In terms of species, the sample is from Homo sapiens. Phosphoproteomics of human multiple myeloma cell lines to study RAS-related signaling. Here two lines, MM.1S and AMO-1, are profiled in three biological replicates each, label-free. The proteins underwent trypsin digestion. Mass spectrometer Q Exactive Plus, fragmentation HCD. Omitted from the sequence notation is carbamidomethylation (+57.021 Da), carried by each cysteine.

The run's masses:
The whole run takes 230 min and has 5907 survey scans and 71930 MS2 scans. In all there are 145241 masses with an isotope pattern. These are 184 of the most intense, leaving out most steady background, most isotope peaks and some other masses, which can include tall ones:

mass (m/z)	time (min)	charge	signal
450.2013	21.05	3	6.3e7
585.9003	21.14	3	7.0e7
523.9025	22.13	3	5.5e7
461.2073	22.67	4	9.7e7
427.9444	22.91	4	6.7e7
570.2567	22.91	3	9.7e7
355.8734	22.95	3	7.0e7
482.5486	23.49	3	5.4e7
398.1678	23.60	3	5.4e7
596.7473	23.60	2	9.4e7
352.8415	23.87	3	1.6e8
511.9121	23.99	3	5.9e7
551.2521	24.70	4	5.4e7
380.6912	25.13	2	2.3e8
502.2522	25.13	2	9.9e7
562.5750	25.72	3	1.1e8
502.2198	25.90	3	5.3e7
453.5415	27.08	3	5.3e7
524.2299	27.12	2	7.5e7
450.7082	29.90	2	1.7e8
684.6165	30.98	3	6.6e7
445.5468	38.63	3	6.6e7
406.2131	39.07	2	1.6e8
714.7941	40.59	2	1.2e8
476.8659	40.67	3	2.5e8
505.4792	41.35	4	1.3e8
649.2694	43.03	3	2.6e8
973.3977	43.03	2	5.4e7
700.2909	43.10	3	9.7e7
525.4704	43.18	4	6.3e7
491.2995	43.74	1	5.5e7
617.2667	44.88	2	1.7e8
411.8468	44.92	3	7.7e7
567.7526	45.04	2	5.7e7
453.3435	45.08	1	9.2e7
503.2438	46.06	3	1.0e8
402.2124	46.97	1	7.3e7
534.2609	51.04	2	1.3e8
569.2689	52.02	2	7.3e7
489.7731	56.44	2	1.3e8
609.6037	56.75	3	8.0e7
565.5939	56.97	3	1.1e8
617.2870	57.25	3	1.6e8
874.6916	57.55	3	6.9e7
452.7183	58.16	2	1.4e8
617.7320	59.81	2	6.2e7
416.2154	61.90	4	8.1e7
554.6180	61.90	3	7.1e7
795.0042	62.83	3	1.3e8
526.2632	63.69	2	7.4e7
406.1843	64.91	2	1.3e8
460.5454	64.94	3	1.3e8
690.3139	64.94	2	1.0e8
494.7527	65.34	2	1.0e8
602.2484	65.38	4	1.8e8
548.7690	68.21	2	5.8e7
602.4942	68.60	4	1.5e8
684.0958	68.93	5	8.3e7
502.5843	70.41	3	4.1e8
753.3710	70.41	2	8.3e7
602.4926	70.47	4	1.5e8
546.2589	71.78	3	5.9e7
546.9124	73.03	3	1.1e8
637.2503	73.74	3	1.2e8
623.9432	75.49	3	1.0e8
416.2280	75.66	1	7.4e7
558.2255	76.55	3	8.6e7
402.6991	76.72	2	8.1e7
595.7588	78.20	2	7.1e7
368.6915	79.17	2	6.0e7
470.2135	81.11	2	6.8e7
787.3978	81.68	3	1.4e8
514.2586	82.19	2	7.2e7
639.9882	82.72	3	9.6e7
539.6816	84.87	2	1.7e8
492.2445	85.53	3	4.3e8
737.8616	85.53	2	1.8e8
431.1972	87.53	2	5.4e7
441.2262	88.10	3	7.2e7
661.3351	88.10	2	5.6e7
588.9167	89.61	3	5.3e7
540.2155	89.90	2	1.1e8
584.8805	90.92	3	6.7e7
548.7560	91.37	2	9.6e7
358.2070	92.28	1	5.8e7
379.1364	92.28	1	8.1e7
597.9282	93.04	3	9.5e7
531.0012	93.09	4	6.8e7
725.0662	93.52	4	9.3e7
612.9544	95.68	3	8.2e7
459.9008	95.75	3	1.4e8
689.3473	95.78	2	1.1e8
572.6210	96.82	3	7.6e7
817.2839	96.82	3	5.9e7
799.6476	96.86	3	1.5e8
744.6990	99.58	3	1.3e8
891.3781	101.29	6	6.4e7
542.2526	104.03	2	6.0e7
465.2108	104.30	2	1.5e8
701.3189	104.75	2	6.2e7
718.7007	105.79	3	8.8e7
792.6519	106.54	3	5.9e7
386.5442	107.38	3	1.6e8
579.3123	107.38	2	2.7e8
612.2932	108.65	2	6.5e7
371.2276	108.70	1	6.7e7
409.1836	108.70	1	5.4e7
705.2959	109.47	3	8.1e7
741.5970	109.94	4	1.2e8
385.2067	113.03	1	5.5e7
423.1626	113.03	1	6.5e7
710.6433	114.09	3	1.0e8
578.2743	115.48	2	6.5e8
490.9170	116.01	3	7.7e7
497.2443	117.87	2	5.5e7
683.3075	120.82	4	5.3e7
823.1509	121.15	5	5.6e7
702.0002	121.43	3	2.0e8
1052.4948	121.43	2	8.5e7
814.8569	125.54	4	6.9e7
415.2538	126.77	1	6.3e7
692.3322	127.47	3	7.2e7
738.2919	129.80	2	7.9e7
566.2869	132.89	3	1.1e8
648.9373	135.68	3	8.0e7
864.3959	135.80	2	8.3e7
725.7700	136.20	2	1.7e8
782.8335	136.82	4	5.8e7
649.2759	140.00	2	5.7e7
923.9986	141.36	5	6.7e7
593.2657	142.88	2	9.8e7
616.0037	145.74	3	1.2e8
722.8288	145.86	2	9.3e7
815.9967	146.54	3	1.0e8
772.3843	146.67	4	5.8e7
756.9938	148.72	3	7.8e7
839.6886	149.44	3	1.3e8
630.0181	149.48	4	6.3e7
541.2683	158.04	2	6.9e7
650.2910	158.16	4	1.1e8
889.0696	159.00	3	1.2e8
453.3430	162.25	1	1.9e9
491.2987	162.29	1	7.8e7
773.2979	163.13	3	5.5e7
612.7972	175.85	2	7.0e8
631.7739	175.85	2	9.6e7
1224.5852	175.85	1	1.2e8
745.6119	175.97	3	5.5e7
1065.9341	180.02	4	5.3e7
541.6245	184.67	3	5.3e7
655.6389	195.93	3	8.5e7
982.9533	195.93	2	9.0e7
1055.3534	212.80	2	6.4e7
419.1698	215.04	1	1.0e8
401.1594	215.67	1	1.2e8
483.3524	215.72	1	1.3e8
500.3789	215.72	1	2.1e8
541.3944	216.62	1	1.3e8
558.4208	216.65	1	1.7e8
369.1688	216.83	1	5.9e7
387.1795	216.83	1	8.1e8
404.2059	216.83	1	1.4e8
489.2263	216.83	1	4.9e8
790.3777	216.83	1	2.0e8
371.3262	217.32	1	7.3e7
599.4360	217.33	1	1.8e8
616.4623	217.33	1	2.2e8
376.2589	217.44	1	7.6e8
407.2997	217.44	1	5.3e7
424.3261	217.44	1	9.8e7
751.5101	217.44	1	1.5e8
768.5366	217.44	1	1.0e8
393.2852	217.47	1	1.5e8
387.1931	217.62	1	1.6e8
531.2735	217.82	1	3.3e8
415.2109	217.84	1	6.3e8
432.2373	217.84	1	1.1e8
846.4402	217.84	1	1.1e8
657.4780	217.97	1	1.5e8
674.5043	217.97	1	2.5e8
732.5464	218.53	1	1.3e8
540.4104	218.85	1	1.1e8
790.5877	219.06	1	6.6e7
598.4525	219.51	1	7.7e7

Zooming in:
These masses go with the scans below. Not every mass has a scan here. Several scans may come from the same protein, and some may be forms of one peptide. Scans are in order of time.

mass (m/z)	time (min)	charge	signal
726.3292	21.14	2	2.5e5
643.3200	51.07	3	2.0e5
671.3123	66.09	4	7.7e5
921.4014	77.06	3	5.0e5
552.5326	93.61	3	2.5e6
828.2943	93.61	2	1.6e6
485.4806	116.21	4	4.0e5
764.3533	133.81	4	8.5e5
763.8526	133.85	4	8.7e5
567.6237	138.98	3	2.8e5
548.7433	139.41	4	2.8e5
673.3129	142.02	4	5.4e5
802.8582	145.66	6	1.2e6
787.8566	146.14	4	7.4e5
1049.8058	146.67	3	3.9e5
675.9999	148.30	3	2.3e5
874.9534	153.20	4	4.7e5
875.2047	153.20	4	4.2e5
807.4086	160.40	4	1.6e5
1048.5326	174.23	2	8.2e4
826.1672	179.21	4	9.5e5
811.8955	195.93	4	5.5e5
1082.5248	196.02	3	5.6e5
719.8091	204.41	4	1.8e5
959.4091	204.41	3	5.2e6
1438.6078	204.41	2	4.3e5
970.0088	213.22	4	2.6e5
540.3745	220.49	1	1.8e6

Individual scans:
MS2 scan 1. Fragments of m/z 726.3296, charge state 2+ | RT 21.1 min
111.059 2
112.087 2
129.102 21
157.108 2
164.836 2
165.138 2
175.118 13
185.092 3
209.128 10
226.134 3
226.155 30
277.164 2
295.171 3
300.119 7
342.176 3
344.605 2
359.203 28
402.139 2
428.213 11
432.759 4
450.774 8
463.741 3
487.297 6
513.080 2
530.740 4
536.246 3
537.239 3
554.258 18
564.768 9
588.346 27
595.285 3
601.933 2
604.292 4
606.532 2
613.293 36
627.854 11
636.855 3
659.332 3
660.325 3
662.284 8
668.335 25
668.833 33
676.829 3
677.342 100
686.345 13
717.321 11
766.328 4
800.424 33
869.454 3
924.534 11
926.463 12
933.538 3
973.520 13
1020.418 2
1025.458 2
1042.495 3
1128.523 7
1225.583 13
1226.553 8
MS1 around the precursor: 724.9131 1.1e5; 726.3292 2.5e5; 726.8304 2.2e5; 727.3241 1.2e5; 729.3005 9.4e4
Assigned peaks:
- y1, 175.118
- y3, 359.203
- y4, 487.297
- y5, 588.346
- y7, 800.424
- y12 2+, 662.284
- b2, 226.155
- b4, 428.213
- y1-H2O, 157.108
- y3-NH3, 342.176
- y6-NH3, 686.345
- y8-H3PO4, 869.454
- y9-H3PO4, 926.463
- y9-H3PO4 2+, 463.741
- y11-H3PO4, 1128.523
- y11-H3PO4 2+, 564.768
- y12-H3PO4, 1225.583
- y12-H3PO4 2+, 613.293
- b2-NH3, 209.128
- b6-H3PO4, 554.258
- b8-H3PO4, 766.328
- prec-H3PO4 2+, 677.342
- prec-H2O 2+, 717.321
- int(PS), 185.092
- int(PSD), 300.119
- R-NH3 immonium, 112.087
Best candidate: KPSDGS[Phospho]PDTKPSR
ID confidence: 99%

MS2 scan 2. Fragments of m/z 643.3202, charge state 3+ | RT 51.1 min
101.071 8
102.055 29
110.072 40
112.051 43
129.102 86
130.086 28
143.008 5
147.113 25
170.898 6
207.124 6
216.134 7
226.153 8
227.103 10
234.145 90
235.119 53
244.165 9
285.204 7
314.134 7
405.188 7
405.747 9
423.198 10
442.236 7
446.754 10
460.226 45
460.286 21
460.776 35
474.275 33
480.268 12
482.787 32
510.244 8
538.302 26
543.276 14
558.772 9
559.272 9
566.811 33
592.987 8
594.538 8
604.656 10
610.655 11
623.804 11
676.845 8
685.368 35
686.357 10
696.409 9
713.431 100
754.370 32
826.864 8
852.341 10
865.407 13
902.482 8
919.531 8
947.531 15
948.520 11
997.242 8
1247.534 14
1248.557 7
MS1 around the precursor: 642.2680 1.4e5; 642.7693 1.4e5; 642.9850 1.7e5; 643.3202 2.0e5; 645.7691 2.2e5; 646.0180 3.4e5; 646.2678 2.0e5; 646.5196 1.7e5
Assigned peaks:
- y1, 147.113
- y2, 234.145
- y8, 852.341
- b2, 285.204
- b6, 713.431
- b7 2+, 405.747
- b8, 947.531
- b8 2+, 474.275
- b9 2+, 538.302
- b10 2+, 566.811
- y1-H2O, 129.102
- y1-NH3, 130.086
- y2-H2O, 216.134
- y4-H2O, 442.236
- y5-H3PO4, 543.276
- y8-H3PO4, 754.370
- y10-H3PO4 2+, 510.244
- y11-H3PO4 2+, 558.772
- b6-NH3, 696.409
- b13-H3PO4 2+, 685.368
- int(PH-CO), 207.124
- int(EP), 227.103
- int(PH), 235.119
- int(PES), 314.134
- Q immonium, 101.071
- E immonium, 102.055
- H immonium, 110.072
- y11-H3PO4 2+ isotope, 559.272
Best candidate: KRVSLEPHQGPGT[Phospho]PESK picked at isotope +1
ID confidence: 98%

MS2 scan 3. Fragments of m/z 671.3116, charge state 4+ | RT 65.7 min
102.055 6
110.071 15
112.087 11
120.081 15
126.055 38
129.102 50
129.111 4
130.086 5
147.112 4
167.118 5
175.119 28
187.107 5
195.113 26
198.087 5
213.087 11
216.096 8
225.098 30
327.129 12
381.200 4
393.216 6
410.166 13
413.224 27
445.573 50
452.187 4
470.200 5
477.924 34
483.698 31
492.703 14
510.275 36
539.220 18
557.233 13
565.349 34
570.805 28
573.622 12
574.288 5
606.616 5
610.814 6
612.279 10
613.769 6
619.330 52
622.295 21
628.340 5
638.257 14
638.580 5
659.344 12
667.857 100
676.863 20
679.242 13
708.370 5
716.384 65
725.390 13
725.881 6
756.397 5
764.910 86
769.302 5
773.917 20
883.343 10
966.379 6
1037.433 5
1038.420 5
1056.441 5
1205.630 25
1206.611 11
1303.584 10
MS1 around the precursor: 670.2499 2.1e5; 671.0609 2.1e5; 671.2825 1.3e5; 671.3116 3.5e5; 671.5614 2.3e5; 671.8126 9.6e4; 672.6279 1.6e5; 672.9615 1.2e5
Assigned peaks:
- y1, 175.119
- b2, 225.098
- b5, 470.200
- b6, 557.233
- b8, 769.302
- b9, 883.343
- b10 2+, 492.703
- y3-H3PO4, 381.200
- y10-H3PO4 2+, 570.805
- y11-H3PO4 2+, 619.330
- y12-H3PO4 2+, 667.857
- y13-H3PO4 2+, 716.384
- y14-H3PO4 2+, 764.910
- b5-H2O, 452.187
- b6-H2O, 539.220
- b10-H2O, 966.379
- b10-H2O 2+, 483.698
- b11-H2O, 1037.433
- b11-NH3, 1038.420
- int(PP-CO), 167.118
- int(PP), 195.113
- int(NT-H2O), 198.087
- int(PD), 213.087
- int(NT), 216.096
- int(PDN), 327.129
- H immonium, 110.071
- R-NH3 immonium, 112.087
Best candidate: SHSGTSPDNTAPPPPPPRPQPSHS[Phospho]R picked at isotope +1
ID confidence: 75%
Lower-ranked matches: SHSGTSPDNTAPPPPPPRPQPS[Phospho]HSR picked at isotope +1 - 20%
The site of the modification is ambiguous.

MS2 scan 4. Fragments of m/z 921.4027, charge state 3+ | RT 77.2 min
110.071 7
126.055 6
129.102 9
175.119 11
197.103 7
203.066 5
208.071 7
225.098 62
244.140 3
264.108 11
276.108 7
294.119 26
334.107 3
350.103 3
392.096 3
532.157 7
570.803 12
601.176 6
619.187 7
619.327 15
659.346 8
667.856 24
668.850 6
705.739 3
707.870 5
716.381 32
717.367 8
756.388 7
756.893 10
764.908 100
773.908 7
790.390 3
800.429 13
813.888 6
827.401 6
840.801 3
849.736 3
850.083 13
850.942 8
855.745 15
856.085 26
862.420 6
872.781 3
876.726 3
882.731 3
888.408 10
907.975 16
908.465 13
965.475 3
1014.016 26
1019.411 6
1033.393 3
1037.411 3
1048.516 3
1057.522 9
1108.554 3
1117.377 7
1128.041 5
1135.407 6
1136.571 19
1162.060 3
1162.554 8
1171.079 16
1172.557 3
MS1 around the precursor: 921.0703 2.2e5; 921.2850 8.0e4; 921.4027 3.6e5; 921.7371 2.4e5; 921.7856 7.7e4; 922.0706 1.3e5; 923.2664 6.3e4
Assigned peaks:
- y1, 175.119
- b2, 225.098
- b3, 392.096
- b11, 1135.407
- y2-H3PO4, 244.140
- y7-H3PO4, 790.390
- y10-H3PO4 2+, 570.803
- y11-H3PO4 2+, 619.327
- y12-H3PO4 2+, 667.856
- y13-H3PO4 2+, 716.381
- y14-H3PO4 2+, 764.908
- y15-H3PO4 2+, 800.429
- y17-H3PO4 2+, 907.975
- y19-H3PO4 2+, 1014.016
- y20-H3PO4 2+, 1057.522
- y22-H3PO4 2+, 1136.571
- b3-H3PO4, 294.119
- b5-H2O, 532.157
- b6-H2O, 619.187
- a2, 197.103
- prec-H3PO4 3+, 888.408
- H immonium, 110.071
Best candidate: SHS[Phospho]GTSPDNTAPPPPPPRPQPSHS[Phospho]R picked at isotope +1
ID confidence: 70%
Lower-ranked matches: SHS[Phospho]GTSPDNTAPPPPPPRPQPS[Phospho]HSR picked at isotope +1 - 25%
The site of the modification is ambiguous.

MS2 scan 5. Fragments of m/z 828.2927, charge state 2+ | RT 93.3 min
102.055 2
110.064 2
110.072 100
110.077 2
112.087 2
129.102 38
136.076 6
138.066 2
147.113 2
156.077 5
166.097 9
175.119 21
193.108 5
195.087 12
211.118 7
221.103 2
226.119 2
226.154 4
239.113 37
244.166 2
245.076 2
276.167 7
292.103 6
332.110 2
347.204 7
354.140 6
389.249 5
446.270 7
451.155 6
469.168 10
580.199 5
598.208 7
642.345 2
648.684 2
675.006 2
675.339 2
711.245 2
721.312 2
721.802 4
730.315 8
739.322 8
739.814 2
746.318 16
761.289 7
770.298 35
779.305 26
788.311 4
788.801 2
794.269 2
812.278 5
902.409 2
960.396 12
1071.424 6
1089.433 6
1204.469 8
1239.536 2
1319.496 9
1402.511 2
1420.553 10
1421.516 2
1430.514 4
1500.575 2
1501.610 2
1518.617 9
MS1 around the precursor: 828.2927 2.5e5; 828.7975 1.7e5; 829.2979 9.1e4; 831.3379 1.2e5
Assigned peaks:
- y1, 175.119
- y2, 276.167
- y3, 347.204
- y4, 446.270
- y6, 746.318
- b2, 239.113
- b3, 354.140
- b4, 469.168
- b5, 598.208
- y8-H3PO4, 960.396
- y9-H3PO4, 1089.433
- y10-H3PO4, 1204.469
- y11-H3PO4, 1319.496
- y12-H3PO4, 1420.553
- b2-H2O, 221.103
- b4-H2O, 451.155
- b5-H2O, 580.199
- b6-H2O, 711.245
- b7-H3PO4, 812.278
- a2, 211.118
- prec-H3PO4 2+, 779.305
- int(DE), 245.076
- int(TDD), 332.110
- E immonium, 102.055
- H immonium, 110.072
- R-NH3 immonium, 112.087
- Y immonium, 136.076
Best candidate: HTDDEMT[Phospho]GY[Phospho]VATR
ID confidence: 99%

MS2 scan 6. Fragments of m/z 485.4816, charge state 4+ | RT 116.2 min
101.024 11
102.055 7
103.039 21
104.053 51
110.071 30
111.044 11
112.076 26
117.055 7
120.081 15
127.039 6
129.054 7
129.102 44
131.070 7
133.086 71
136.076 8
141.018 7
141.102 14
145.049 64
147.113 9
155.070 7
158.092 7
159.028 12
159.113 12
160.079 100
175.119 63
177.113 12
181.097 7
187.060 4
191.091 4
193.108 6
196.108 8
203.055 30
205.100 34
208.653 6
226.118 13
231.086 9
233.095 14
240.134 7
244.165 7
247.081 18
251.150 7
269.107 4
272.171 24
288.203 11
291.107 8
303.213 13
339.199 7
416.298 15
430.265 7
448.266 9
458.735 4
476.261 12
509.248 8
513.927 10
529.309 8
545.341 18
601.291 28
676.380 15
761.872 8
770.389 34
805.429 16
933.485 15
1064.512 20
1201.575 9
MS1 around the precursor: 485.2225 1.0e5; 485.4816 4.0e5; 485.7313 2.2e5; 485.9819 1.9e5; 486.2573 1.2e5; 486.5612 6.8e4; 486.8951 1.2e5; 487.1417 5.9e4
Assigned peaks:
- y1, 175.119
- y2, 303.213
- y3, 416.298
- y3 2+, 208.653
- y4, 545.341
- y5, 676.380
- y6, 805.429
- y7, 933.485
- y8, 1064.512
- y9, 1201.575
- y9 2+, 601.291
- b2, 233.095
- y1-NH3, 158.092
- y7-NH3 2+, 458.735
- a2, 205.100
- E immonium, 102.055
- M immonium, 104.053
- H immonium, 110.071
Best candidate: MTPS[Phospho]KIHMQEMELKR
ID confidence: 90%
Lower-ranked matches: MT[Phospho]PSKIHMQEMELKR - 10%
The site of the modification is ambiguous.

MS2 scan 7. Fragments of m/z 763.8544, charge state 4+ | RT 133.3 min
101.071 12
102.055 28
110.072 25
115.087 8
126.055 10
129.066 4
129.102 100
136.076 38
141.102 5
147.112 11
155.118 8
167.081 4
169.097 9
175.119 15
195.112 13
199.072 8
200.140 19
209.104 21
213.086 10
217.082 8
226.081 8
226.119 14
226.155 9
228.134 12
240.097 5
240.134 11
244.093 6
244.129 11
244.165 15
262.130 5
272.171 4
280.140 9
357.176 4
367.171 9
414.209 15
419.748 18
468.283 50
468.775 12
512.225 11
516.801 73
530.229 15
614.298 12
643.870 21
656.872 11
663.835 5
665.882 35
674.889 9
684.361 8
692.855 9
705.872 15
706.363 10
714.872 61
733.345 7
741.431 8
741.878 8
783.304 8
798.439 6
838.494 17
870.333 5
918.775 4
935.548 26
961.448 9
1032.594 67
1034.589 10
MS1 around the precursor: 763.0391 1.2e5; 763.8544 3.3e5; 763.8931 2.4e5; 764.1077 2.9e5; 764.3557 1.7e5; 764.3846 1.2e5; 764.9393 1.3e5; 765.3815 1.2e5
Assigned peaks:
- y1, 147.112
- y7, 741.431
- y8, 838.494
- y8 2+, 419.748
- y9, 935.548
- y9 2+, 468.283
- y10, 1032.594
- y10 2+, 516.801
- b2, 209.104
- b3, 280.140
- b4, 367.171
- b5, 530.229
- y1-H2O, 129.102
- b3-H2O, 262.130
- b5-H2O, 512.225
- int(SGV-H2O), 226.119
- int(SGV), 244.129
- Q immonium, 101.071
- E immonium, 102.055
- H immonium, 110.072
- Y immonium, 136.076
Best candidate: HAASYSSDS[Phospho]ENQGSYSGVIPPPPGRGQVK
ID confidence: 20%
Lower-ranked matches: HAASYS[Phospho]SDSENQGSYSGVIPPPPGRGQVK - 20%; HAASYSS[Phospho]DSENQGSYSGVIPPPPGRGQVK - 20%; HAASYSSDSENQGSY[Phospho]SGVIPPPPGRGQVK - 10%
The site of the modification is ambiguous.

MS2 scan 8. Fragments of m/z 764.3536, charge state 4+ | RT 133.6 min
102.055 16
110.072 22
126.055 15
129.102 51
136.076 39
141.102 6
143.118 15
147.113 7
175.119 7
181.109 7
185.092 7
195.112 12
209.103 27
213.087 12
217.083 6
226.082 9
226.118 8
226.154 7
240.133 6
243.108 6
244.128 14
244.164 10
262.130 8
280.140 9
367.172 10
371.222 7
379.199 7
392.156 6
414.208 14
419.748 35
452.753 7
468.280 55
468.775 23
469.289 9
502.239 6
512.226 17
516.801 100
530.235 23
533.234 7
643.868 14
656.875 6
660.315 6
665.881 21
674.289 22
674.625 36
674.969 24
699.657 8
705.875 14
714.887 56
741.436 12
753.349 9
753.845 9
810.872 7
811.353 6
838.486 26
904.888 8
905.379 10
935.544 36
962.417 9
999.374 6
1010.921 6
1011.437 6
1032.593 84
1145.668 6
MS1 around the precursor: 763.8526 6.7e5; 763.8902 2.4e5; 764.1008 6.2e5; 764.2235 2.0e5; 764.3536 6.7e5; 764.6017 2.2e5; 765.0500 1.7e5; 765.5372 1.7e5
Assigned peaks:
- y1, 147.113
- y7, 741.436
- y7 2+, 371.222
- y8, 838.486
- y8 2+, 419.748
- y9, 935.544
- y10, 1032.593
- y10 2+, 516.801
- y11, 1145.668
- b2, 209.103
- b3, 280.140
- b4, 367.172
- b5, 530.235
- y1-H2O, 129.102
- b3-H2O, 262.130
- b5-H2O, 512.226
- a2, 181.109
- a5, 502.239
- int(PP), 195.112
- int(SGV-H2O), 226.118
- int(NQ), 243.108
- int(SGV), 244.128
- E immonium, 102.055
- H immonium, 110.072
- Y immonium, 136.076
Best candidate: HAASYSSDS[Phospho]ENQGSYSGVIPPPPGRGQVK picked at isotope +2
ID confidence: 25%
Lower-ranked matches: HAASYSS[Phospho]DSENQGSYSGVIPPPPGRGQVK picked at isotope +2 - 20%; HAASYS[Phospho]SDSENQGSYSGVIPPPPGRGQVK picked at isotope +2 - 20%; HAASYSSDSENQGSY[Phospho]SGVIPPPPGRGQVK picked at isotope +2 - 10%
The site of the modification is ambiguous.

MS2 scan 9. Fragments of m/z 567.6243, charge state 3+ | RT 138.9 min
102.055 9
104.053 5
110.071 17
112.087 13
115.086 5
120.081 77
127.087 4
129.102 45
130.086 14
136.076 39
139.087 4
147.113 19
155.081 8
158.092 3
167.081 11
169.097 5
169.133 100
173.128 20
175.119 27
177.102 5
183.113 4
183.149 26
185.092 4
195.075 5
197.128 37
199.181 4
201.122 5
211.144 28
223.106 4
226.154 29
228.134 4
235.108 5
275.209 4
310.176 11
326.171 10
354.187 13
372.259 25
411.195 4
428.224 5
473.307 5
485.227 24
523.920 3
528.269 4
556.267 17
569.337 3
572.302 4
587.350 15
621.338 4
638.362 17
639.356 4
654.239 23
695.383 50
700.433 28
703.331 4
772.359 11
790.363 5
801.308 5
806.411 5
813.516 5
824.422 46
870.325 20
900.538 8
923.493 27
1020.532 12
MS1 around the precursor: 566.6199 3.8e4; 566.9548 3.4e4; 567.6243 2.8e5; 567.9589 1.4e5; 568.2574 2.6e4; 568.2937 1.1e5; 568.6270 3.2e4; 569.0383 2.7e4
Assigned peaks:
- y1, 147.113
- y2, 275.209
- y3, 372.259
- y4, 473.307
- y5, 587.350
- y6, 700.433
- y7, 813.516
- b5, 654.239
- b6, 801.308
- y1-H2O, 129.102
- y1-NH3, 130.086
- y5-H2O, 569.337
- b3-H3PO4, 354.187
- b4-H3PO4, 485.227
- b5-H3PO4, 556.267
- b6-H3PO4, 703.331
- b7-H3PO4, 790.363
- b7-H2O, 870.325
- M immonium, 104.053
- R-NH3 immonium, 112.087
- F immonium, 120.081
Best candidate: RQS[Phospho]MAFSILNTPKK
ID confidence: 99%

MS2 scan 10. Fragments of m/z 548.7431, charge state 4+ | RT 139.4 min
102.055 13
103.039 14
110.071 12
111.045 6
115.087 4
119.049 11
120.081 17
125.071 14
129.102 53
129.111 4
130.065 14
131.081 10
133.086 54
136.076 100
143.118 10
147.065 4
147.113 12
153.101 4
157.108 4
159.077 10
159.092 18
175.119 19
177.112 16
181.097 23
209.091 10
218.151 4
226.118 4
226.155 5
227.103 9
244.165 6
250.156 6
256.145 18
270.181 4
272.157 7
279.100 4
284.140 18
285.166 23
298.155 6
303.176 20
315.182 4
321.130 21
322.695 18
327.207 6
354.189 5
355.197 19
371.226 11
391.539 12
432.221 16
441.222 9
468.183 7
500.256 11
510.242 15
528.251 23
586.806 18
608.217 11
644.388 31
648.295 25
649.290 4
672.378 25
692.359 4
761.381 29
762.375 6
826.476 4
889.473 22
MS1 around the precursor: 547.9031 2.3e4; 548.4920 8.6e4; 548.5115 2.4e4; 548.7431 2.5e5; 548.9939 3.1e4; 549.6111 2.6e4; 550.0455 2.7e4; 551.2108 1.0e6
Assigned peaks:
- y1, 175.119
- y2, 303.176
- y3, 432.221
- y5, 648.295
- y6, 761.381
- y7, 889.473
- y9 2+, 586.806
- y9 3+, 391.539
- b2, 285.166
- y1-H2O, 157.108
- b3-H3PO4, 354.189
- b4-H3PO4, 441.222
- b5-H3PO4, 528.251
- b5-H2O, 608.217
- a1, 129.111
- E immonium, 102.055
- Y immonium, 136.076
- W immonium, 159.092
Best candidate: RQS[Phospho]SSYDDPWKITDEQR picked at isotope +1
ID confidence: 70%
Lower-ranked matches: RQSS[Phospho]SYDDPWKITDEQR picked at isotope +1 - 15%; RQSSS[Phospho]YDDPWKITDEQR picked at isotope +1 - 5%
The site of the modification is ambiguous.

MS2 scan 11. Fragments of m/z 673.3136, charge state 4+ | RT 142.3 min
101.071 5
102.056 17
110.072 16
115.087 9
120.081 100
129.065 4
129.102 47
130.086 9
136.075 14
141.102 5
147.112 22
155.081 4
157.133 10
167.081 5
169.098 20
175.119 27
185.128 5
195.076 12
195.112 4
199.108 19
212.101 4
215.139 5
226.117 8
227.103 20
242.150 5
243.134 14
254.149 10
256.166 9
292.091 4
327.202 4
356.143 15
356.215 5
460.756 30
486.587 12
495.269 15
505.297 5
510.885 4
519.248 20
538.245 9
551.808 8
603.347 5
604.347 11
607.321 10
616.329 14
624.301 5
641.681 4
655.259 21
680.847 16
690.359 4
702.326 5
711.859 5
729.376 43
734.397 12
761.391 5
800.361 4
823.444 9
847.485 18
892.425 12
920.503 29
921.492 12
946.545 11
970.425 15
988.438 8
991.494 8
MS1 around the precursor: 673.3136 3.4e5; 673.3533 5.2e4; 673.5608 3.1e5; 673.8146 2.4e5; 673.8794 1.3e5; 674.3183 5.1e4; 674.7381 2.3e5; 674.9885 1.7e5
Assigned peaks:
- y1, 175.119
- y7, 823.444
- y8, 920.503
- y8 2+, 460.756
- y13 3+, 519.248
- b2, 169.098
- b8, 800.361
- b10, 988.438
- y9-H3PO4 2+, 495.269
- y10-H3PO4 2+, 551.808
- y11-H3PO4 2+, 616.329
- y12-H3PO4 2+, 680.847
- y13-H3PO4 2+, 729.376
- b10-H2O, 970.425
- a2, 141.102
- int(PP), 195.112
- int(PE-CO), 199.108
- int(EL-CO), 215.139
- int(PE), 227.103
- int(EL), 243.134
- int(PEE), 356.143
- Q immonium, 101.071
- E immonium, 102.056
- H immonium, 110.072
- F immonium, 120.081
Best candidate: APVPSTCSSTFPEELS[Phospho]PPSHQAKR
ID confidence: 90%

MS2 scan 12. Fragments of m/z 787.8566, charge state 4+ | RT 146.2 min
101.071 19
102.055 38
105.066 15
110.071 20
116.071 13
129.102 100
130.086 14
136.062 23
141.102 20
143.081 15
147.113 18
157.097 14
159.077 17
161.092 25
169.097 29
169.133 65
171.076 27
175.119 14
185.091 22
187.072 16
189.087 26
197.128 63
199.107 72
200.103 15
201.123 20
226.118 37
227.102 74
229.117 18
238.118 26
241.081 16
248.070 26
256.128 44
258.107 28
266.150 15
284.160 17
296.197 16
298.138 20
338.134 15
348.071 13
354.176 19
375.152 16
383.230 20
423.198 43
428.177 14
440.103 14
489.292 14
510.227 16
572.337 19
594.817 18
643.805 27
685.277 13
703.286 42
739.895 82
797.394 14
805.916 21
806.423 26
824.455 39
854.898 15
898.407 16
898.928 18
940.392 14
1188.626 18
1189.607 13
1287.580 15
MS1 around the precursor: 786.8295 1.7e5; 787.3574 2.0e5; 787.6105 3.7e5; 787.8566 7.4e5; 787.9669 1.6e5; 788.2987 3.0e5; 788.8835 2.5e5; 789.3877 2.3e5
Assigned peaks:
- y1, 147.113
- y3, 489.292
- y6, 824.455
- y10 2+, 643.805
- b2, 189.087
- b4, 375.152
- b7, 703.286
- y1-H2O, 129.102
- y1-NH3, 130.086
- y10-H3PO4, 1188.626
- y10-H3PO4 2+, 594.817
- y14-H3PO4 2+, 854.898
- b2-H2O, 171.076
- b5-H2O, 428.177
- b7-H2O, 685.277
- b10-H2O, 940.392
- a2, 161.092
- int(PAS-H2O), 238.118
- int(PAS), 256.128
- int(ADA), 258.107
- int(SPV-H2O), 266.150
- int(SPV), 284.160
- int(PVV), 296.197
- int(EPA), 298.138
- int(PQQ), 354.176
- int(SPVV), 383.230
- Q immonium, 101.071
- E immonium, 102.055
- H immonium, 110.071
Best candidate: TSADAQEPASPVVSPQQS[Phospho]PPTS[Phospho]PHTWRK picked at isotope +2
ID confidence: 70%
Lower-ranked matches: TSADAQEPASPVVSPQQS[Phospho]PPT[Phospho]SPHTWRK picked at isotope +2 - 10%; TSADAQEPASPVVS[Phospho]PQQSPPTS[Phospho]PHTWRK picked at isotope +2 - 5%
The site of the modification is ambiguous.

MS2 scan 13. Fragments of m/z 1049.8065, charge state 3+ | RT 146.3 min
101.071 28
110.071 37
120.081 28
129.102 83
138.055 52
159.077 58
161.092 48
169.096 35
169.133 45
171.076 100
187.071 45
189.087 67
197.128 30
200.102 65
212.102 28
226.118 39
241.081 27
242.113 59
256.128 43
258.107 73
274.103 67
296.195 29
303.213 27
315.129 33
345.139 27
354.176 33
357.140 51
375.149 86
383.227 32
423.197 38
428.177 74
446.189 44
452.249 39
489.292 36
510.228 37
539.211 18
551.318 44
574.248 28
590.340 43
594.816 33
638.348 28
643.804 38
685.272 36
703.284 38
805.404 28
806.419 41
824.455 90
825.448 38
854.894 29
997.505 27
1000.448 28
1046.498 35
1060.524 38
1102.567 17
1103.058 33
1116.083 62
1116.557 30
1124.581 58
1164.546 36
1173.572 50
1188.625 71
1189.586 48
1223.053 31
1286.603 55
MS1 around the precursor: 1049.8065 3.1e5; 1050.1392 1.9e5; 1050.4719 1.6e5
Assigned peaks:
- y2, 303.213
- y3, 489.292
- y4, 590.340
- y6, 824.455
- y10, 1286.603
- y10 2+, 643.804
- b2, 189.087
- b4, 375.149
- b5, 446.189
- b6, 574.248
- b7, 703.284
- y1-H2O, 129.102
- y10-H3PO4, 1188.625
- y10-H3PO4 2+, 594.816
- y14-H3PO4 2+, 854.894
- y21-H3PO4 2+, 1173.572
- b2-H2O, 171.076
- b3-H2O, 242.113
- b4-H2O, 357.140
- b5-H2O, 428.177
- b7-H2O, 685.272
- a2, 161.092
- int(SA), 159.077
- int(PA), 169.096
- int(PV-CO), 169.133
- int(AD), 187.071
- int(PV), 197.128
- int(AQ), 200.102
- int(PQ), 226.118
- int(PAS), 256.128
- int(QE), 258.107
- int(SAD), 274.103
- int(PVV), 296.195
- int(DAQ), 315.129
- int(SADA), 345.139
- int(PQQ), 354.176
- int(SPVV), 383.227
- int(PASPV), 452.249
- int(PASPVV), 551.318
- Q immonium, 101.071
- H immonium, 110.071
Best candidate: TSADAQEPASPVVSPQQS[Phospho]PPTS[Phospho]PHTWRK picked at isotope +1
ID confidence: 80%
Lower-ranked matches: TSADAQEPASPVVSPQQS[Phospho]PPT[Phospho]SPHTWRK picked at isotope +1 - 5%
The site of the modification is ambiguous.

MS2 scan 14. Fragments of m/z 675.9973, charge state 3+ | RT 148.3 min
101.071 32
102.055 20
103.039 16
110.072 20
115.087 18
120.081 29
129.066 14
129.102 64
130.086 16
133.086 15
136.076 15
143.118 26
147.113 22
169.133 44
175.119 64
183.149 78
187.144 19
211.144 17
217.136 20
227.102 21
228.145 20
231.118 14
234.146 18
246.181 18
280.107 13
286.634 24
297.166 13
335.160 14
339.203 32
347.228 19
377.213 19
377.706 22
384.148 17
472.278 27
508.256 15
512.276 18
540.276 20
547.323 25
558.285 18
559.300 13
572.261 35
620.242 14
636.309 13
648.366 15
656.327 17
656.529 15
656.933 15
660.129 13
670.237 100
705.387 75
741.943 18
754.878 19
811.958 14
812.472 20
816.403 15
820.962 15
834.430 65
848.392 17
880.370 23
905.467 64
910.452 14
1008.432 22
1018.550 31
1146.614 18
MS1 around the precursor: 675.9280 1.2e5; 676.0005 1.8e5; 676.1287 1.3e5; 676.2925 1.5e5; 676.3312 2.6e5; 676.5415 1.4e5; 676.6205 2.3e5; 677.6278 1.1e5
Assigned peaks:
- y1, 175.119
- y3, 377.213
- y5, 547.323
- y6, 648.366
- y7, 705.387
- y8, 834.430
- y9, 905.467
- y10, 1018.550
- y11, 1146.614
- b2, 228.145
- b5, 670.237
- b6 2+, 384.148
- b7, 880.370
- b8, 1008.432
- b3-H3PO4, 297.166
- b5-H3PO4, 572.261
- b5-H3PO4 2+, 286.634
- b6-H3PO4 2+, 335.160
- b8-H3PO4, 910.452
- b9-H3PO4 2+, 512.276
- int(PI-CO), 183.149
- int(PI), 211.144
- int(QPI), 339.203
- Q immonium, 101.071
- E immonium, 102.055
Best candidate: RAS[Phospho]M[Oxidation]QPIQIAEGTGITTR
ID confidence: 99%

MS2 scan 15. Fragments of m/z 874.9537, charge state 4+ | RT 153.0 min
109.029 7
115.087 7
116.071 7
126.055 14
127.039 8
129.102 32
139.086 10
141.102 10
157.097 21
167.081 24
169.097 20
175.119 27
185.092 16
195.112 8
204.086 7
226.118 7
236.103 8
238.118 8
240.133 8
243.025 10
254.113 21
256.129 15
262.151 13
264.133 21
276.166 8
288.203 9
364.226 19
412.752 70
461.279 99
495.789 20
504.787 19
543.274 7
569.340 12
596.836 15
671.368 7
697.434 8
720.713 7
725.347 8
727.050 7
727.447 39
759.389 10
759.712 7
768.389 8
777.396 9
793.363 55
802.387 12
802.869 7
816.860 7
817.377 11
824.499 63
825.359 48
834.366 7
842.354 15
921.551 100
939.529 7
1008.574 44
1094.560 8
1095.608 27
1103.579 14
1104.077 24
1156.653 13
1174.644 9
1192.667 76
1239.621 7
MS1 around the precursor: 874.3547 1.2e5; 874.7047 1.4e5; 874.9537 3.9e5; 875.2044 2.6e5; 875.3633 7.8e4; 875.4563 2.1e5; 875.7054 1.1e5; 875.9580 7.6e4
Assigned peaks:
- y1, 175.119
- y2, 276.166
- y6, 727.447
- y6 2+, 364.226
- y7, 824.499
- y7 2+, 412.752
- y8, 921.551
- y8 2+, 461.279
- y9, 1008.574
- y10, 1095.608
- y11, 1192.667
- y11 2+, 596.836
- b5, 569.340
- b6, 697.434
- b8, 939.529
- b14 2+, 817.377
- y9-H2O 2+, 495.789
- y11-H2O, 1174.644
- b14-H3PO4 2+, 768.389
- b21-H3PO4 2+, 1103.579
- int(PA-CO), 141.102
- int(PS-CO), 157.097
- int(PS-H2O), 167.081
- int(PA), 169.097
- int(PS), 185.092
- int(PP), 195.112
- int(PQ), 226.118
- int(PAS-H2O), 238.118
- int(PAS), 256.129
- int(PASSSL), 543.274
- b21-H3PO4 2+ isotope, 1104.077
Best candidate: LREGLKNQS[Phospho]PTEAEKPASSSLPSSPPPQLLTR picked at isotope +1
ID confidence: 80%
Lower-ranked matches: LREGLKNQSPT[Phospho]EAEKPASSSLPSSPPPQLLTR picked at isotope +1 - 5%
The site of the modification is ambiguous.

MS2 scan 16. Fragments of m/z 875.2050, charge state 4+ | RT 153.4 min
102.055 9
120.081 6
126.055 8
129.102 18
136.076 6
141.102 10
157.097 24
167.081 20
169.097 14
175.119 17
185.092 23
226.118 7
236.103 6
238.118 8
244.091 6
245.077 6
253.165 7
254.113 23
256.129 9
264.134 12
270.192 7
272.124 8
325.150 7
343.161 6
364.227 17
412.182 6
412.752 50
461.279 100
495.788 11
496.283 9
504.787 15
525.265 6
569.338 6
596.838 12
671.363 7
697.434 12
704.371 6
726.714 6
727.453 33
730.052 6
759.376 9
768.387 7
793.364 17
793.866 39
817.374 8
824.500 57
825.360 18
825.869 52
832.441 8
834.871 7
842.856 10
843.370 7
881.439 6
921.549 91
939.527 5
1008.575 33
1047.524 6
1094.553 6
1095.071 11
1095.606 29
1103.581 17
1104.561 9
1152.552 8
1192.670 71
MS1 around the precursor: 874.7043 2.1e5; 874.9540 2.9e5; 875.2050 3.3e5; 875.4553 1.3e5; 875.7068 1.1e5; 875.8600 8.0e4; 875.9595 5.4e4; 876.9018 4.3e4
Assigned peaks:
- y1, 175.119
- y6, 727.453
- y6 2+, 364.227
- y7, 824.500
- y7 2+, 412.752
- y8, 921.549
- y8 2+, 461.279
- y9, 1008.575
- y9 2+, 504.787
- y10, 1095.606
- y11, 1192.670
- y11 2+, 596.838
- b2, 270.192
- b5, 569.338
- b6, 697.434
- b8, 939.527
- b14 2+, 817.374
- b15 2+, 881.439
- b21 2+, 1152.552
- y9-H2O 2+, 495.788
- y9-NH3 2+, 496.283
- b2-NH3, 253.165
- b14-H3PO4 2+, 768.387
- b15-H3PO4 2+, 832.441
- b21-H3PO4 2+, 1103.581
- int(PA-CO), 141.102
- int(PS-CO), 157.097
- int(PS-H2O), 167.081
- int(PA), 169.097
- int(PS), 185.092
- int(PQ), 226.118
- int(PAS-H2O), 238.118
- int(PSS-H2O), 254.113
- int(PAS), 256.129
- int(PSS), 272.124
- int(PASS), 343.161
- E immonium, 102.055
Best candidate: LREGLKNQS[Phospho]PTEAEKPASSSLPSSPPPQLLTR picked at isotope +2
ID confidence: 80%
Lower-ranked matches: LREGLKNQSPT[Phospho]EAEKPASSSLPSSPPPQLLTR picked at isotope +2 - 5%
The site of the modification is ambiguous.

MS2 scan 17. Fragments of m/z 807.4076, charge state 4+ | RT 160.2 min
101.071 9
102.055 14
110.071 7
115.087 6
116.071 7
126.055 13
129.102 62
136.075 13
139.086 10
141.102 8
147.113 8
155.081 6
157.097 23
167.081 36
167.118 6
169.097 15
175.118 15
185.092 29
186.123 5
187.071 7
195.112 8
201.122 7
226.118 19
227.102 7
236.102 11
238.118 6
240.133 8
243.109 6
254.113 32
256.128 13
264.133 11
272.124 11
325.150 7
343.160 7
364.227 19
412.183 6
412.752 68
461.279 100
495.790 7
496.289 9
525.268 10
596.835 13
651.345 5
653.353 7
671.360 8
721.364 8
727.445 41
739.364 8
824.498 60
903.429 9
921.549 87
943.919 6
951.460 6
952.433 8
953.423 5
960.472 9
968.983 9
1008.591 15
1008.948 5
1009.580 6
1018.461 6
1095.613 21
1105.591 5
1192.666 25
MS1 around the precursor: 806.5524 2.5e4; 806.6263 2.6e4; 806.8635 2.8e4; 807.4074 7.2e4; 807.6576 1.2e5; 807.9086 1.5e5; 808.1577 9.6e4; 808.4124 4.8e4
Assigned peaks:
- y1, 175.118
- y6, 727.445
- y6 2+, 364.227
- y7, 824.498
- y7 2+, 412.752
- y8, 921.549
- y8 2+, 461.279
- y10, 1095.613
- y11, 1192.666
- y11 2+, 596.835
- b2, 187.071
- y3-H2O 2+, 186.123
- y9-H2O 2+, 495.790
- b5-NH3, 525.268
- b18-H2O 2+, 952.433
- b19-H3PO4 2+, 968.983
- a1, 102.055
- int(PA-CO), 141.102
- int(PS-CO), 157.097
- int(PS-H2O), 167.081
- int(PP-CO), 167.118
- int(PA), 169.097
- int(PS), 185.092
- int(PP), 195.112
- int(SL), 201.122
- int(PQ), 226.118
- int(PAS-H2O), 238.118
- int(NQ), 243.109
- int(PSS-H2O), 254.113
- int(PAS), 256.128
- int(PSS), 272.124
- int(PASS), 343.160
- Q immonium, 101.071
Best candidate: EGLKNQS[Phospho]PTEAEKPASSSLPSSPPPQLLTR
ID confidence: 75%

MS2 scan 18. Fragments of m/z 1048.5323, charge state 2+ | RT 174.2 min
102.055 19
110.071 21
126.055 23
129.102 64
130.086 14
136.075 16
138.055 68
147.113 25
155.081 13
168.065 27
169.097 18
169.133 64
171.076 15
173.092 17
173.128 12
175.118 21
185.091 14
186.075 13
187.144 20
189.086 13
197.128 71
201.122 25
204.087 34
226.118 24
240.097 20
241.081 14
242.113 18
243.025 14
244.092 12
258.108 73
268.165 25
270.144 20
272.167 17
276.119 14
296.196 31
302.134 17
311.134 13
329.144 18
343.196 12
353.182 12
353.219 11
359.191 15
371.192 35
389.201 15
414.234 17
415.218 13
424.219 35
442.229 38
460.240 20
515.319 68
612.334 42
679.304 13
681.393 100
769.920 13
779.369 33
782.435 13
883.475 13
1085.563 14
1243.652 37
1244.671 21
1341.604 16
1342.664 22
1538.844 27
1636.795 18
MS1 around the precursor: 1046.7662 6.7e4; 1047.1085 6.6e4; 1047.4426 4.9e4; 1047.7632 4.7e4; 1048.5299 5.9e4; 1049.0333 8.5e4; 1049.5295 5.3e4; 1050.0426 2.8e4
Assigned peaks:
- y1, 147.113
- y5, 515.319
- y7, 779.369
- y16, 1636.795
- b2, 189.086
- b3, 276.119
- b4, 389.201
- b5, 460.240
- y1-H2O, 129.102
- y1-NH3, 130.086
- y7-H3PO4, 681.393
- y8-H3PO4, 782.435
- y9-H3PO4, 883.475
- y13-H3PO4, 1243.652
- y16-H3PO4, 1538.844
- y16-H3PO4 2+, 769.920
- b2-H2O, 171.076
- b3-H2O, 258.108
- b4-H2O, 371.192
- b5-H2O, 442.229
- int(APV), 268.165
- int(PVV), 296.196
- int(PVVG), 353.219
- int(SSLA), 359.191
Best candidate: TSSLAPVVGTTTTTPS[Phospho]PSAIK
ID confidence: 98%

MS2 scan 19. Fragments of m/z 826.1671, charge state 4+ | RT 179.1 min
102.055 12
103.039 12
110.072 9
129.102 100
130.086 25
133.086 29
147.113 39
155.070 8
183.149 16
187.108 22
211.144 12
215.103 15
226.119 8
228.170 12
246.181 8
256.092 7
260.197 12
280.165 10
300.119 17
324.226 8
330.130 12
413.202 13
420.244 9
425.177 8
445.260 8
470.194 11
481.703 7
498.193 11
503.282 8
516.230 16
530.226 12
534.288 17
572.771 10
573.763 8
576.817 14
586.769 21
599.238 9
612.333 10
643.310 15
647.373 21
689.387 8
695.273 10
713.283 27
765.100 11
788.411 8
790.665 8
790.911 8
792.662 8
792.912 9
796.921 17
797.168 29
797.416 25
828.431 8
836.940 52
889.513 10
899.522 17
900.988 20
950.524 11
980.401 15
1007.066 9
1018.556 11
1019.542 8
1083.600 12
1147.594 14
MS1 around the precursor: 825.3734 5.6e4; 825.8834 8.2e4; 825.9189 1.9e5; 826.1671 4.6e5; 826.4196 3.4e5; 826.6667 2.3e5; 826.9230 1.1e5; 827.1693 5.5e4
Assigned peaks:
- y1, 147.113
- y2, 246.181
- y4, 420.244
- y5, 534.288
- y6, 647.373
- y8, 889.513
- y8 2+, 445.260
- y9, 1018.556
- y10, 1147.594
- y14 2+, 788.411
- y15 2+, 836.940
- y16 2+, 900.988
- y17 2+, 950.524
- y18 2+, 1007.066
- y21 3+, 797.416
- b5, 498.193
- b6, 599.238
- b7, 713.283
- y1-H2O, 129.102
- y1-NH3, 130.086
- y2-H2O, 228.170
- y15-NH3 2+, 828.431
- b7-H2O, 695.273
- b10-H3PO4, 980.401
- int(PL-CO), 183.149
- int(SV), 187.108
- int(PL), 211.144
- int(PSD), 300.119
- int(PLL), 324.226
- int(PSDL), 413.202
- E immonium, 102.055
- H immonium, 110.072
Best candidate: TGSDHTNPTS[Phospho]PLLVKPSDLLEENKINSSVK picked at isotope +1
ID confidence: 85%
Lower-ranked matches: TGSDHTNPT[Phospho]SPLLVKPSDLLEENKINSSVK picked at isotope +1 - 15%
The site of the modification is ambiguous.

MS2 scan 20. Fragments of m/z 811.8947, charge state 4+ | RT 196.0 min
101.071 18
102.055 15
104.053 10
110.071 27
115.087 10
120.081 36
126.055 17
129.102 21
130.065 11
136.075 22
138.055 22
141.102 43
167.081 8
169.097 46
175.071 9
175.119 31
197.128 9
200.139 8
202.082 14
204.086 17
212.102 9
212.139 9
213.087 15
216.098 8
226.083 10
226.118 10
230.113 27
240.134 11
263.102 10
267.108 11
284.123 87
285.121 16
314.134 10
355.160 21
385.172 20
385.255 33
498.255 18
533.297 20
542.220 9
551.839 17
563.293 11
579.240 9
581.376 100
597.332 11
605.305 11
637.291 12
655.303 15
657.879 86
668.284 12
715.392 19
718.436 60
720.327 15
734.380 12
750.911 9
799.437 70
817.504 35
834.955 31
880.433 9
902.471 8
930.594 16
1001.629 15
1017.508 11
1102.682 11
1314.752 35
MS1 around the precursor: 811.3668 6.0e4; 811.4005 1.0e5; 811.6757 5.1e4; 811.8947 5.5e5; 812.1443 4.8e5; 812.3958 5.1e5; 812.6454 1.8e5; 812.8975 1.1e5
Assigned peaks:
- y1, 175.119
- y3, 385.255
- y5, 581.376
- y6, 718.436
- y7, 817.504
- y8, 930.594
- y9, 1001.629
- y10, 1102.682
- y10 2+, 551.839
- y12, 1314.752
- y12 2+, 657.879
- y13 2+, 715.392
- y14 2+, 750.911
- y15 2+, 799.437
- y15 3+, 533.297
- y16 2+, 834.955
- b2, 175.071
- int(AP-CO), 141.102
- int(AP), 169.097
- int(PV), 197.128
- int(SN), 202.082
- int(QT-H2O), 212.102
- int(DP), 213.087
- int(QT), 230.113
- int(APA), 240.134
- int(FD), 263.102
- int(PAD), 284.123
- int(PDT), 314.134
- int(APAD), 355.160
- int(PDTA), 385.172
- int(PDTAI), 498.255
- Q immonium, 101.071
- H immonium, 110.071
- F immonium, 120.081
Best candidate: SSSS[Phospho]QTLTQFDSNIAPADPDTAIVHPVPIR
ID confidence: 30%
Lower-ranked matches: SSS[Phospho]SQTLTQFDSNIAPADPDTAIVHPVPIR - 25%; SSSSQT[Phospho]LTQFDSNIAPADPDTAIVHPVPIR - 10%; SSSSQTLTQFDS[Phospho]NIAPADPDTAIVHPVPIR - 10%
The site of the modification is ambiguous.

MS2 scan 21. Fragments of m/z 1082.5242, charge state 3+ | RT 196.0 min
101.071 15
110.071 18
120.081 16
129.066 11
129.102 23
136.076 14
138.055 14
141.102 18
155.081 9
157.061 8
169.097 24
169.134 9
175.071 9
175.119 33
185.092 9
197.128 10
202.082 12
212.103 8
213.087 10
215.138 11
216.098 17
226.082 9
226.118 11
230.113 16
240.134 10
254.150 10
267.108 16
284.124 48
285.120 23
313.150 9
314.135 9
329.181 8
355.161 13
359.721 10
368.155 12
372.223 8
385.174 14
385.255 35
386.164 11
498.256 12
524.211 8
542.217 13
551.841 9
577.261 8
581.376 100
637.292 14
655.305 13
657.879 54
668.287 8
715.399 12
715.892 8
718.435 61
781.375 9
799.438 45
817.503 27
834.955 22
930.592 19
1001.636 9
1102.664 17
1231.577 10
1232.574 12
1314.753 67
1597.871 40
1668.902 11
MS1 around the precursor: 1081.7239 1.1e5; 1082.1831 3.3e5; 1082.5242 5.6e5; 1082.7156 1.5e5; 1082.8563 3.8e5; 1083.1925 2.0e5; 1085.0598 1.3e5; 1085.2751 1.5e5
Assigned peaks:
- y1, 175.119
- y3, 385.255
- y5, 581.376
- y6, 718.435
- y6 2+, 359.721
- y7, 817.503
- y8, 930.592
- y10, 1102.664
- y10 2+, 551.841
- y12, 1314.753
- y12 2+, 657.879
- y13 2+, 715.399
- y15, 1597.871
- y15 2+, 799.438
- y16, 1668.902
- y16 2+, 834.955
- b2, 175.071
- b2-H2O, 157.061
- int(AP-CO), 141.102
- int(AP), 169.097
- int(PV-CO), 169.134
- int(DP-CO), 185.092
- int(PV), 197.128
- int(SN), 202.082
- int(QT-H2O), 212.103
- int(DP), 213.087
- int(TL), 215.138
- int(QT), 230.113
- int(APA), 240.134
- int(PAD), 284.124
- int(PDT), 314.135
- int(APAD), 355.161
- int(PDTA), 385.174
- int(PDTAI), 498.256
- Q immonium, 101.071
- H immonium, 110.071
- F immonium, 120.081
Best candidate: SSSS[Phospho]QTLTQFDSNIAPADPDTAIVHPVPIR picked at isotope +1
ID confidence: 25%
Lower-ranked matches: SSSSQT[Phospho]LTQFDSNIAPADPDTAIVHPVPIR picked at isotope +1 - 25%; SSS[Phospho]SQTLTQFDSNIAPADPDTAIVHPVPIR picked at isotope +1 - 20%; SSSSQTLTQFDS[Phospho]NIAPADPDTAIVHPVPIR picked at isotope +1 - 5%
The site of the modification is ambiguous.

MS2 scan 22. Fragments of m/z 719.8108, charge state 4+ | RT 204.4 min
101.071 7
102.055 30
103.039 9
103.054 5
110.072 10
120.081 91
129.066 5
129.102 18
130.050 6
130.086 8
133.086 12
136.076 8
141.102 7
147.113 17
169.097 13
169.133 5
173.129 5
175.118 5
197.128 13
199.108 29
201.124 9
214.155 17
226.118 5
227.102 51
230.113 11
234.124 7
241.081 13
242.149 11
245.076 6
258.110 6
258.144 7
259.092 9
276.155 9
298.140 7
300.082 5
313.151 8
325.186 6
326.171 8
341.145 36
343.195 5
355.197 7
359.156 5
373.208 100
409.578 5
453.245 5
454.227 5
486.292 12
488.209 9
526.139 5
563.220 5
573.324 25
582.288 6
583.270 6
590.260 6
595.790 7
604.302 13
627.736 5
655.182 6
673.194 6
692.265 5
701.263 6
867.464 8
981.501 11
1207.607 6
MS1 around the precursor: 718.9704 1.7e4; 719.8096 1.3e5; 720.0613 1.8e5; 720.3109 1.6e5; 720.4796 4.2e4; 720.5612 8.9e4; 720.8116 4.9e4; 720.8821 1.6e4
Assigned peaks:
- y1, 147.113
- y2, 276.155
- y3, 373.208
- y4, 486.292
- y5, 573.324
- y7, 867.464
- y8, 981.501
- y10, 1207.607
- y10 2+, 604.302
- b2, 242.149
- b3, 343.195
- y1-H2O, 129.102
- y1-NH3, 130.086
- y2-H2O, 258.144
- y3-H2O, 355.197
- y10-NH3 2+, 595.790
- b3-H2O, 325.186
- b3-NH3, 326.171
- b4-H2O, 453.245
- b4-NH3, 454.227
- b5-H2O, 582.288
- b5-NH3, 583.270
- a1, 101.071
- a2, 214.155
- int(AP-CO), 141.102
- int(AP), 169.097
- int(SL-CO), 173.129
- int(PE-CO), 199.108
- int(SL), 201.124
- int(PE), 227.102
- int(TQ), 230.113
- int(EE-H2O), 241.081
- int(ED), 245.076
- int(QE), 258.110
- int(EE), 259.092
- int(APE), 298.140
- int(PEN), 341.145
- int(TQE), 359.156
- E immonium, 102.055
- F immonium, 120.081
Best candidate: QITQEEDDS[Phospho]DEEVAPENFFSLPEK
ID confidence: 90%

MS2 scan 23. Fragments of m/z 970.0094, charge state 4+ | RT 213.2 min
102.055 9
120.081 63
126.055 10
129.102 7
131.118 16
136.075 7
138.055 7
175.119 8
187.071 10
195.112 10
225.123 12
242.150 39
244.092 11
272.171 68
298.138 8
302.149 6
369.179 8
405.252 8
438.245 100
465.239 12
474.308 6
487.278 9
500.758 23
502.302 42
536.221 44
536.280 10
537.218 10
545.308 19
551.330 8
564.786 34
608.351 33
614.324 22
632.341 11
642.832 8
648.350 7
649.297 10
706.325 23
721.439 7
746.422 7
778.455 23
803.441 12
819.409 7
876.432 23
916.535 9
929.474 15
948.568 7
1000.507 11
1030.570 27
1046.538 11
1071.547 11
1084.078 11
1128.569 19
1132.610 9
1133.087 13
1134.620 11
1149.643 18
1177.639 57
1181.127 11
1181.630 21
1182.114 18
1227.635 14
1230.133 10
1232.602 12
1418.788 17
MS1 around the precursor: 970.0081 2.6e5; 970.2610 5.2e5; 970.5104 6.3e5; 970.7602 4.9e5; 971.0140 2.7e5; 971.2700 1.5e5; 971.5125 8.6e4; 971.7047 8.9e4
Assigned peaks:
- y1, 175.119
- y2, 272.171
- y4, 536.221
- y5, 649.297
- y6, 706.325
- y7, 819.409
- y8, 876.432
- y10, 1046.538
- y12, 1232.602
- y26 2+, 1230.133
- b2, 242.150
- b14, 1418.788
- y4-H3PO4, 438.245
- y5-H3PO4, 551.330
- y6-H3PO4, 608.351
- y7-H3PO4, 721.439
- y8-H3PO4, 778.455
- y10-H3PO4, 948.568
- y12-H3PO4, 1134.620
- y24-H3PO4 2+, 1084.078
- y25-H3PO4 2+, 1132.610
- y26-H3PO4 2+, 1181.127
- b2-NH3, 225.123
- int(GE), 187.071
- int(PP), 195.112
- int(GEG), 244.092
- int(PAE), 298.138
- int(PFG), 302.149
- int(PAEA), 369.179
- int(PPPL), 405.252
- int(PPPPL), 502.302
- int(PPPPGV), 545.308
- E immonium, 102.055
- F immonium, 120.081
- y26-H3PO4 2+ isotope, 1181.630
Best candidate: LQPPPPLPFGLGGFPPPPGVSPAEAAGVGEGLGLGLPS[Phospho]PR
ID confidence: 90%

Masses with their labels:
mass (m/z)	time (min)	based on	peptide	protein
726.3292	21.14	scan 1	KPSDGS[Phospho]PDTKPSR	PRCC
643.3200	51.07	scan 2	KRVSLEPHQGPGT[Phospho]PESK picked at isotope +1	NUMA1
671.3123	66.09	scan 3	SHSGTSPDNTAPPPPPPRPQPSHS[Phospho]R picked at isotope +1 (site uncertain)	REPS1
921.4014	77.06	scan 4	SHS[Phospho]GTSPDNTAPPPPPPRPQPSHS[Phospho]R picked at isotope +1 (site uncertain)	REPS1
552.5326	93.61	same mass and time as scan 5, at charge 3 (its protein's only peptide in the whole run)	HTDDEMT[Phospho]GY[Phospho]VATR	MAPK14 (rests on one peptide)
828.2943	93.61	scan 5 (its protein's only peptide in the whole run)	HTDDEMT[Phospho]GY[Phospho]VATR	MAPK14 (rests on one peptide)
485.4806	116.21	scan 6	MTPS[Phospho]KIHMQEMELKR (site uncertain)	REPS1
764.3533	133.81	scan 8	HAASYSSDS[Phospho]ENQGSYSGVIPPPPGRGQVK picked at isotope +2 (only a guess)	REPS1, if the peptide is right
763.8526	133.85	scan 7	HAASYSSDS[Phospho]ENQGSYSGVIPPPPGRGQVK (only a guess)	REPS1, if the peptide is right
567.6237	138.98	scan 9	RQS[Phospho]MAFSILNTPKK	NUMA1
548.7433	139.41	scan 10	RQS[Phospho]SSYDDPWKITDEQR picked at isotope +1 (site uncertain)	REPS1
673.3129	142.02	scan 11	APVPSTCSSTFPEELS[Phospho]PPSHQAKR	NUMA1
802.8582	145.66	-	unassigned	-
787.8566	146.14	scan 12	TSADAQEPASPVVSPQQS[Phospho]PPTS[Phospho]PHTWRK picked at isotope +2 (site uncertain)	REPS1
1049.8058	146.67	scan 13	TSADAQEPASPVVSPQQS[Phospho]PPTS[Phospho]PHTWRK picked at isotope +1 (site uncertain)	REPS1
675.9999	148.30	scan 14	RAS[Phospho]M[Oxidation]QPIQIAEGTGITTR	NUMA1
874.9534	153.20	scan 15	LREGLKNQS[Phospho]PTEAEKPASSSLPSSPPPQLLTR picked at isotope +1 (site uncertain)	NUP88
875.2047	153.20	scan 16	LREGLKNQS[Phospho]PTEAEKPASSSLPSSPPPQLLTR picked at isotope +2 (site uncertain)	NUP88
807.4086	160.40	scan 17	EGLKNQS[Phospho]PTEAEKPASSSLPSSPPPQLLTR (uncertain)	NUP88, if the peptide is right
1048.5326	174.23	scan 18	TSSLAPVVGTTTTTPS[Phospho]PSAIK	PRCC
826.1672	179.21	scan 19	TGSDHTNPTS[Phospho]PLLVKPSDLLEENKINSSVK picked at isotope +1 (site uncertain)	REPS1
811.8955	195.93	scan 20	SSSS[Phospho]QTLTQFDSNIAPADPDTAIVHPVPIR (only a guess)	REPS1, if the peptide is right
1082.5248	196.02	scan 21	SSSS[Phospho]QTLTQFDSNIAPADPDTAIVHPVPIR picked at isotope +1 (only a guess)	REPS1, if the peptide is right
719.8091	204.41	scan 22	QITQEEDDS[Phospho]DEEVAPENFFSLPEK	PRCC
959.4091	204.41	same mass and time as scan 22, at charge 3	QITQEEDDS[Phospho]DEEVAPENFFSLPEK	PRCC
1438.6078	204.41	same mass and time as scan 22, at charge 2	QITQEEDDS[Phospho]DEEVAPENFFSLPEK	PRCC
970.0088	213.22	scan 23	LQPPPPLPFGLGGFPPPPGVSPAEAAGVGEGLGLGLPS[Phospho]PR	PRCC
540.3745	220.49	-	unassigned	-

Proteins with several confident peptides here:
- Scans 1, 18, 22 and 23: 4 peptides of Proline-rich protein PRCC (PRCC, Q92733). These scans cover residues 77-116, 207-219, 226-246 and 259-282 of its 491 residues.
- Scans 2, 9, 11 and 14: 4 peptides of Nuclear mitotic apparatus protein 1 (NUMA1, Q14980). These scans cover residues 154-177, 1967-1984, 1988-2004 and 2045-2058 of its 2115 residues.
- Scans 3, 4, 6, 10, 12, 13 and 19: 5 peptides of RalBP1-associated Eps domain-containing protein 1 (REPS1, Q96D71). These scans cover residues 153-180, 270-286, 458-502 and 535-559 of its 796 residues. Scans 7, 8, 20 and 21 may belong here too.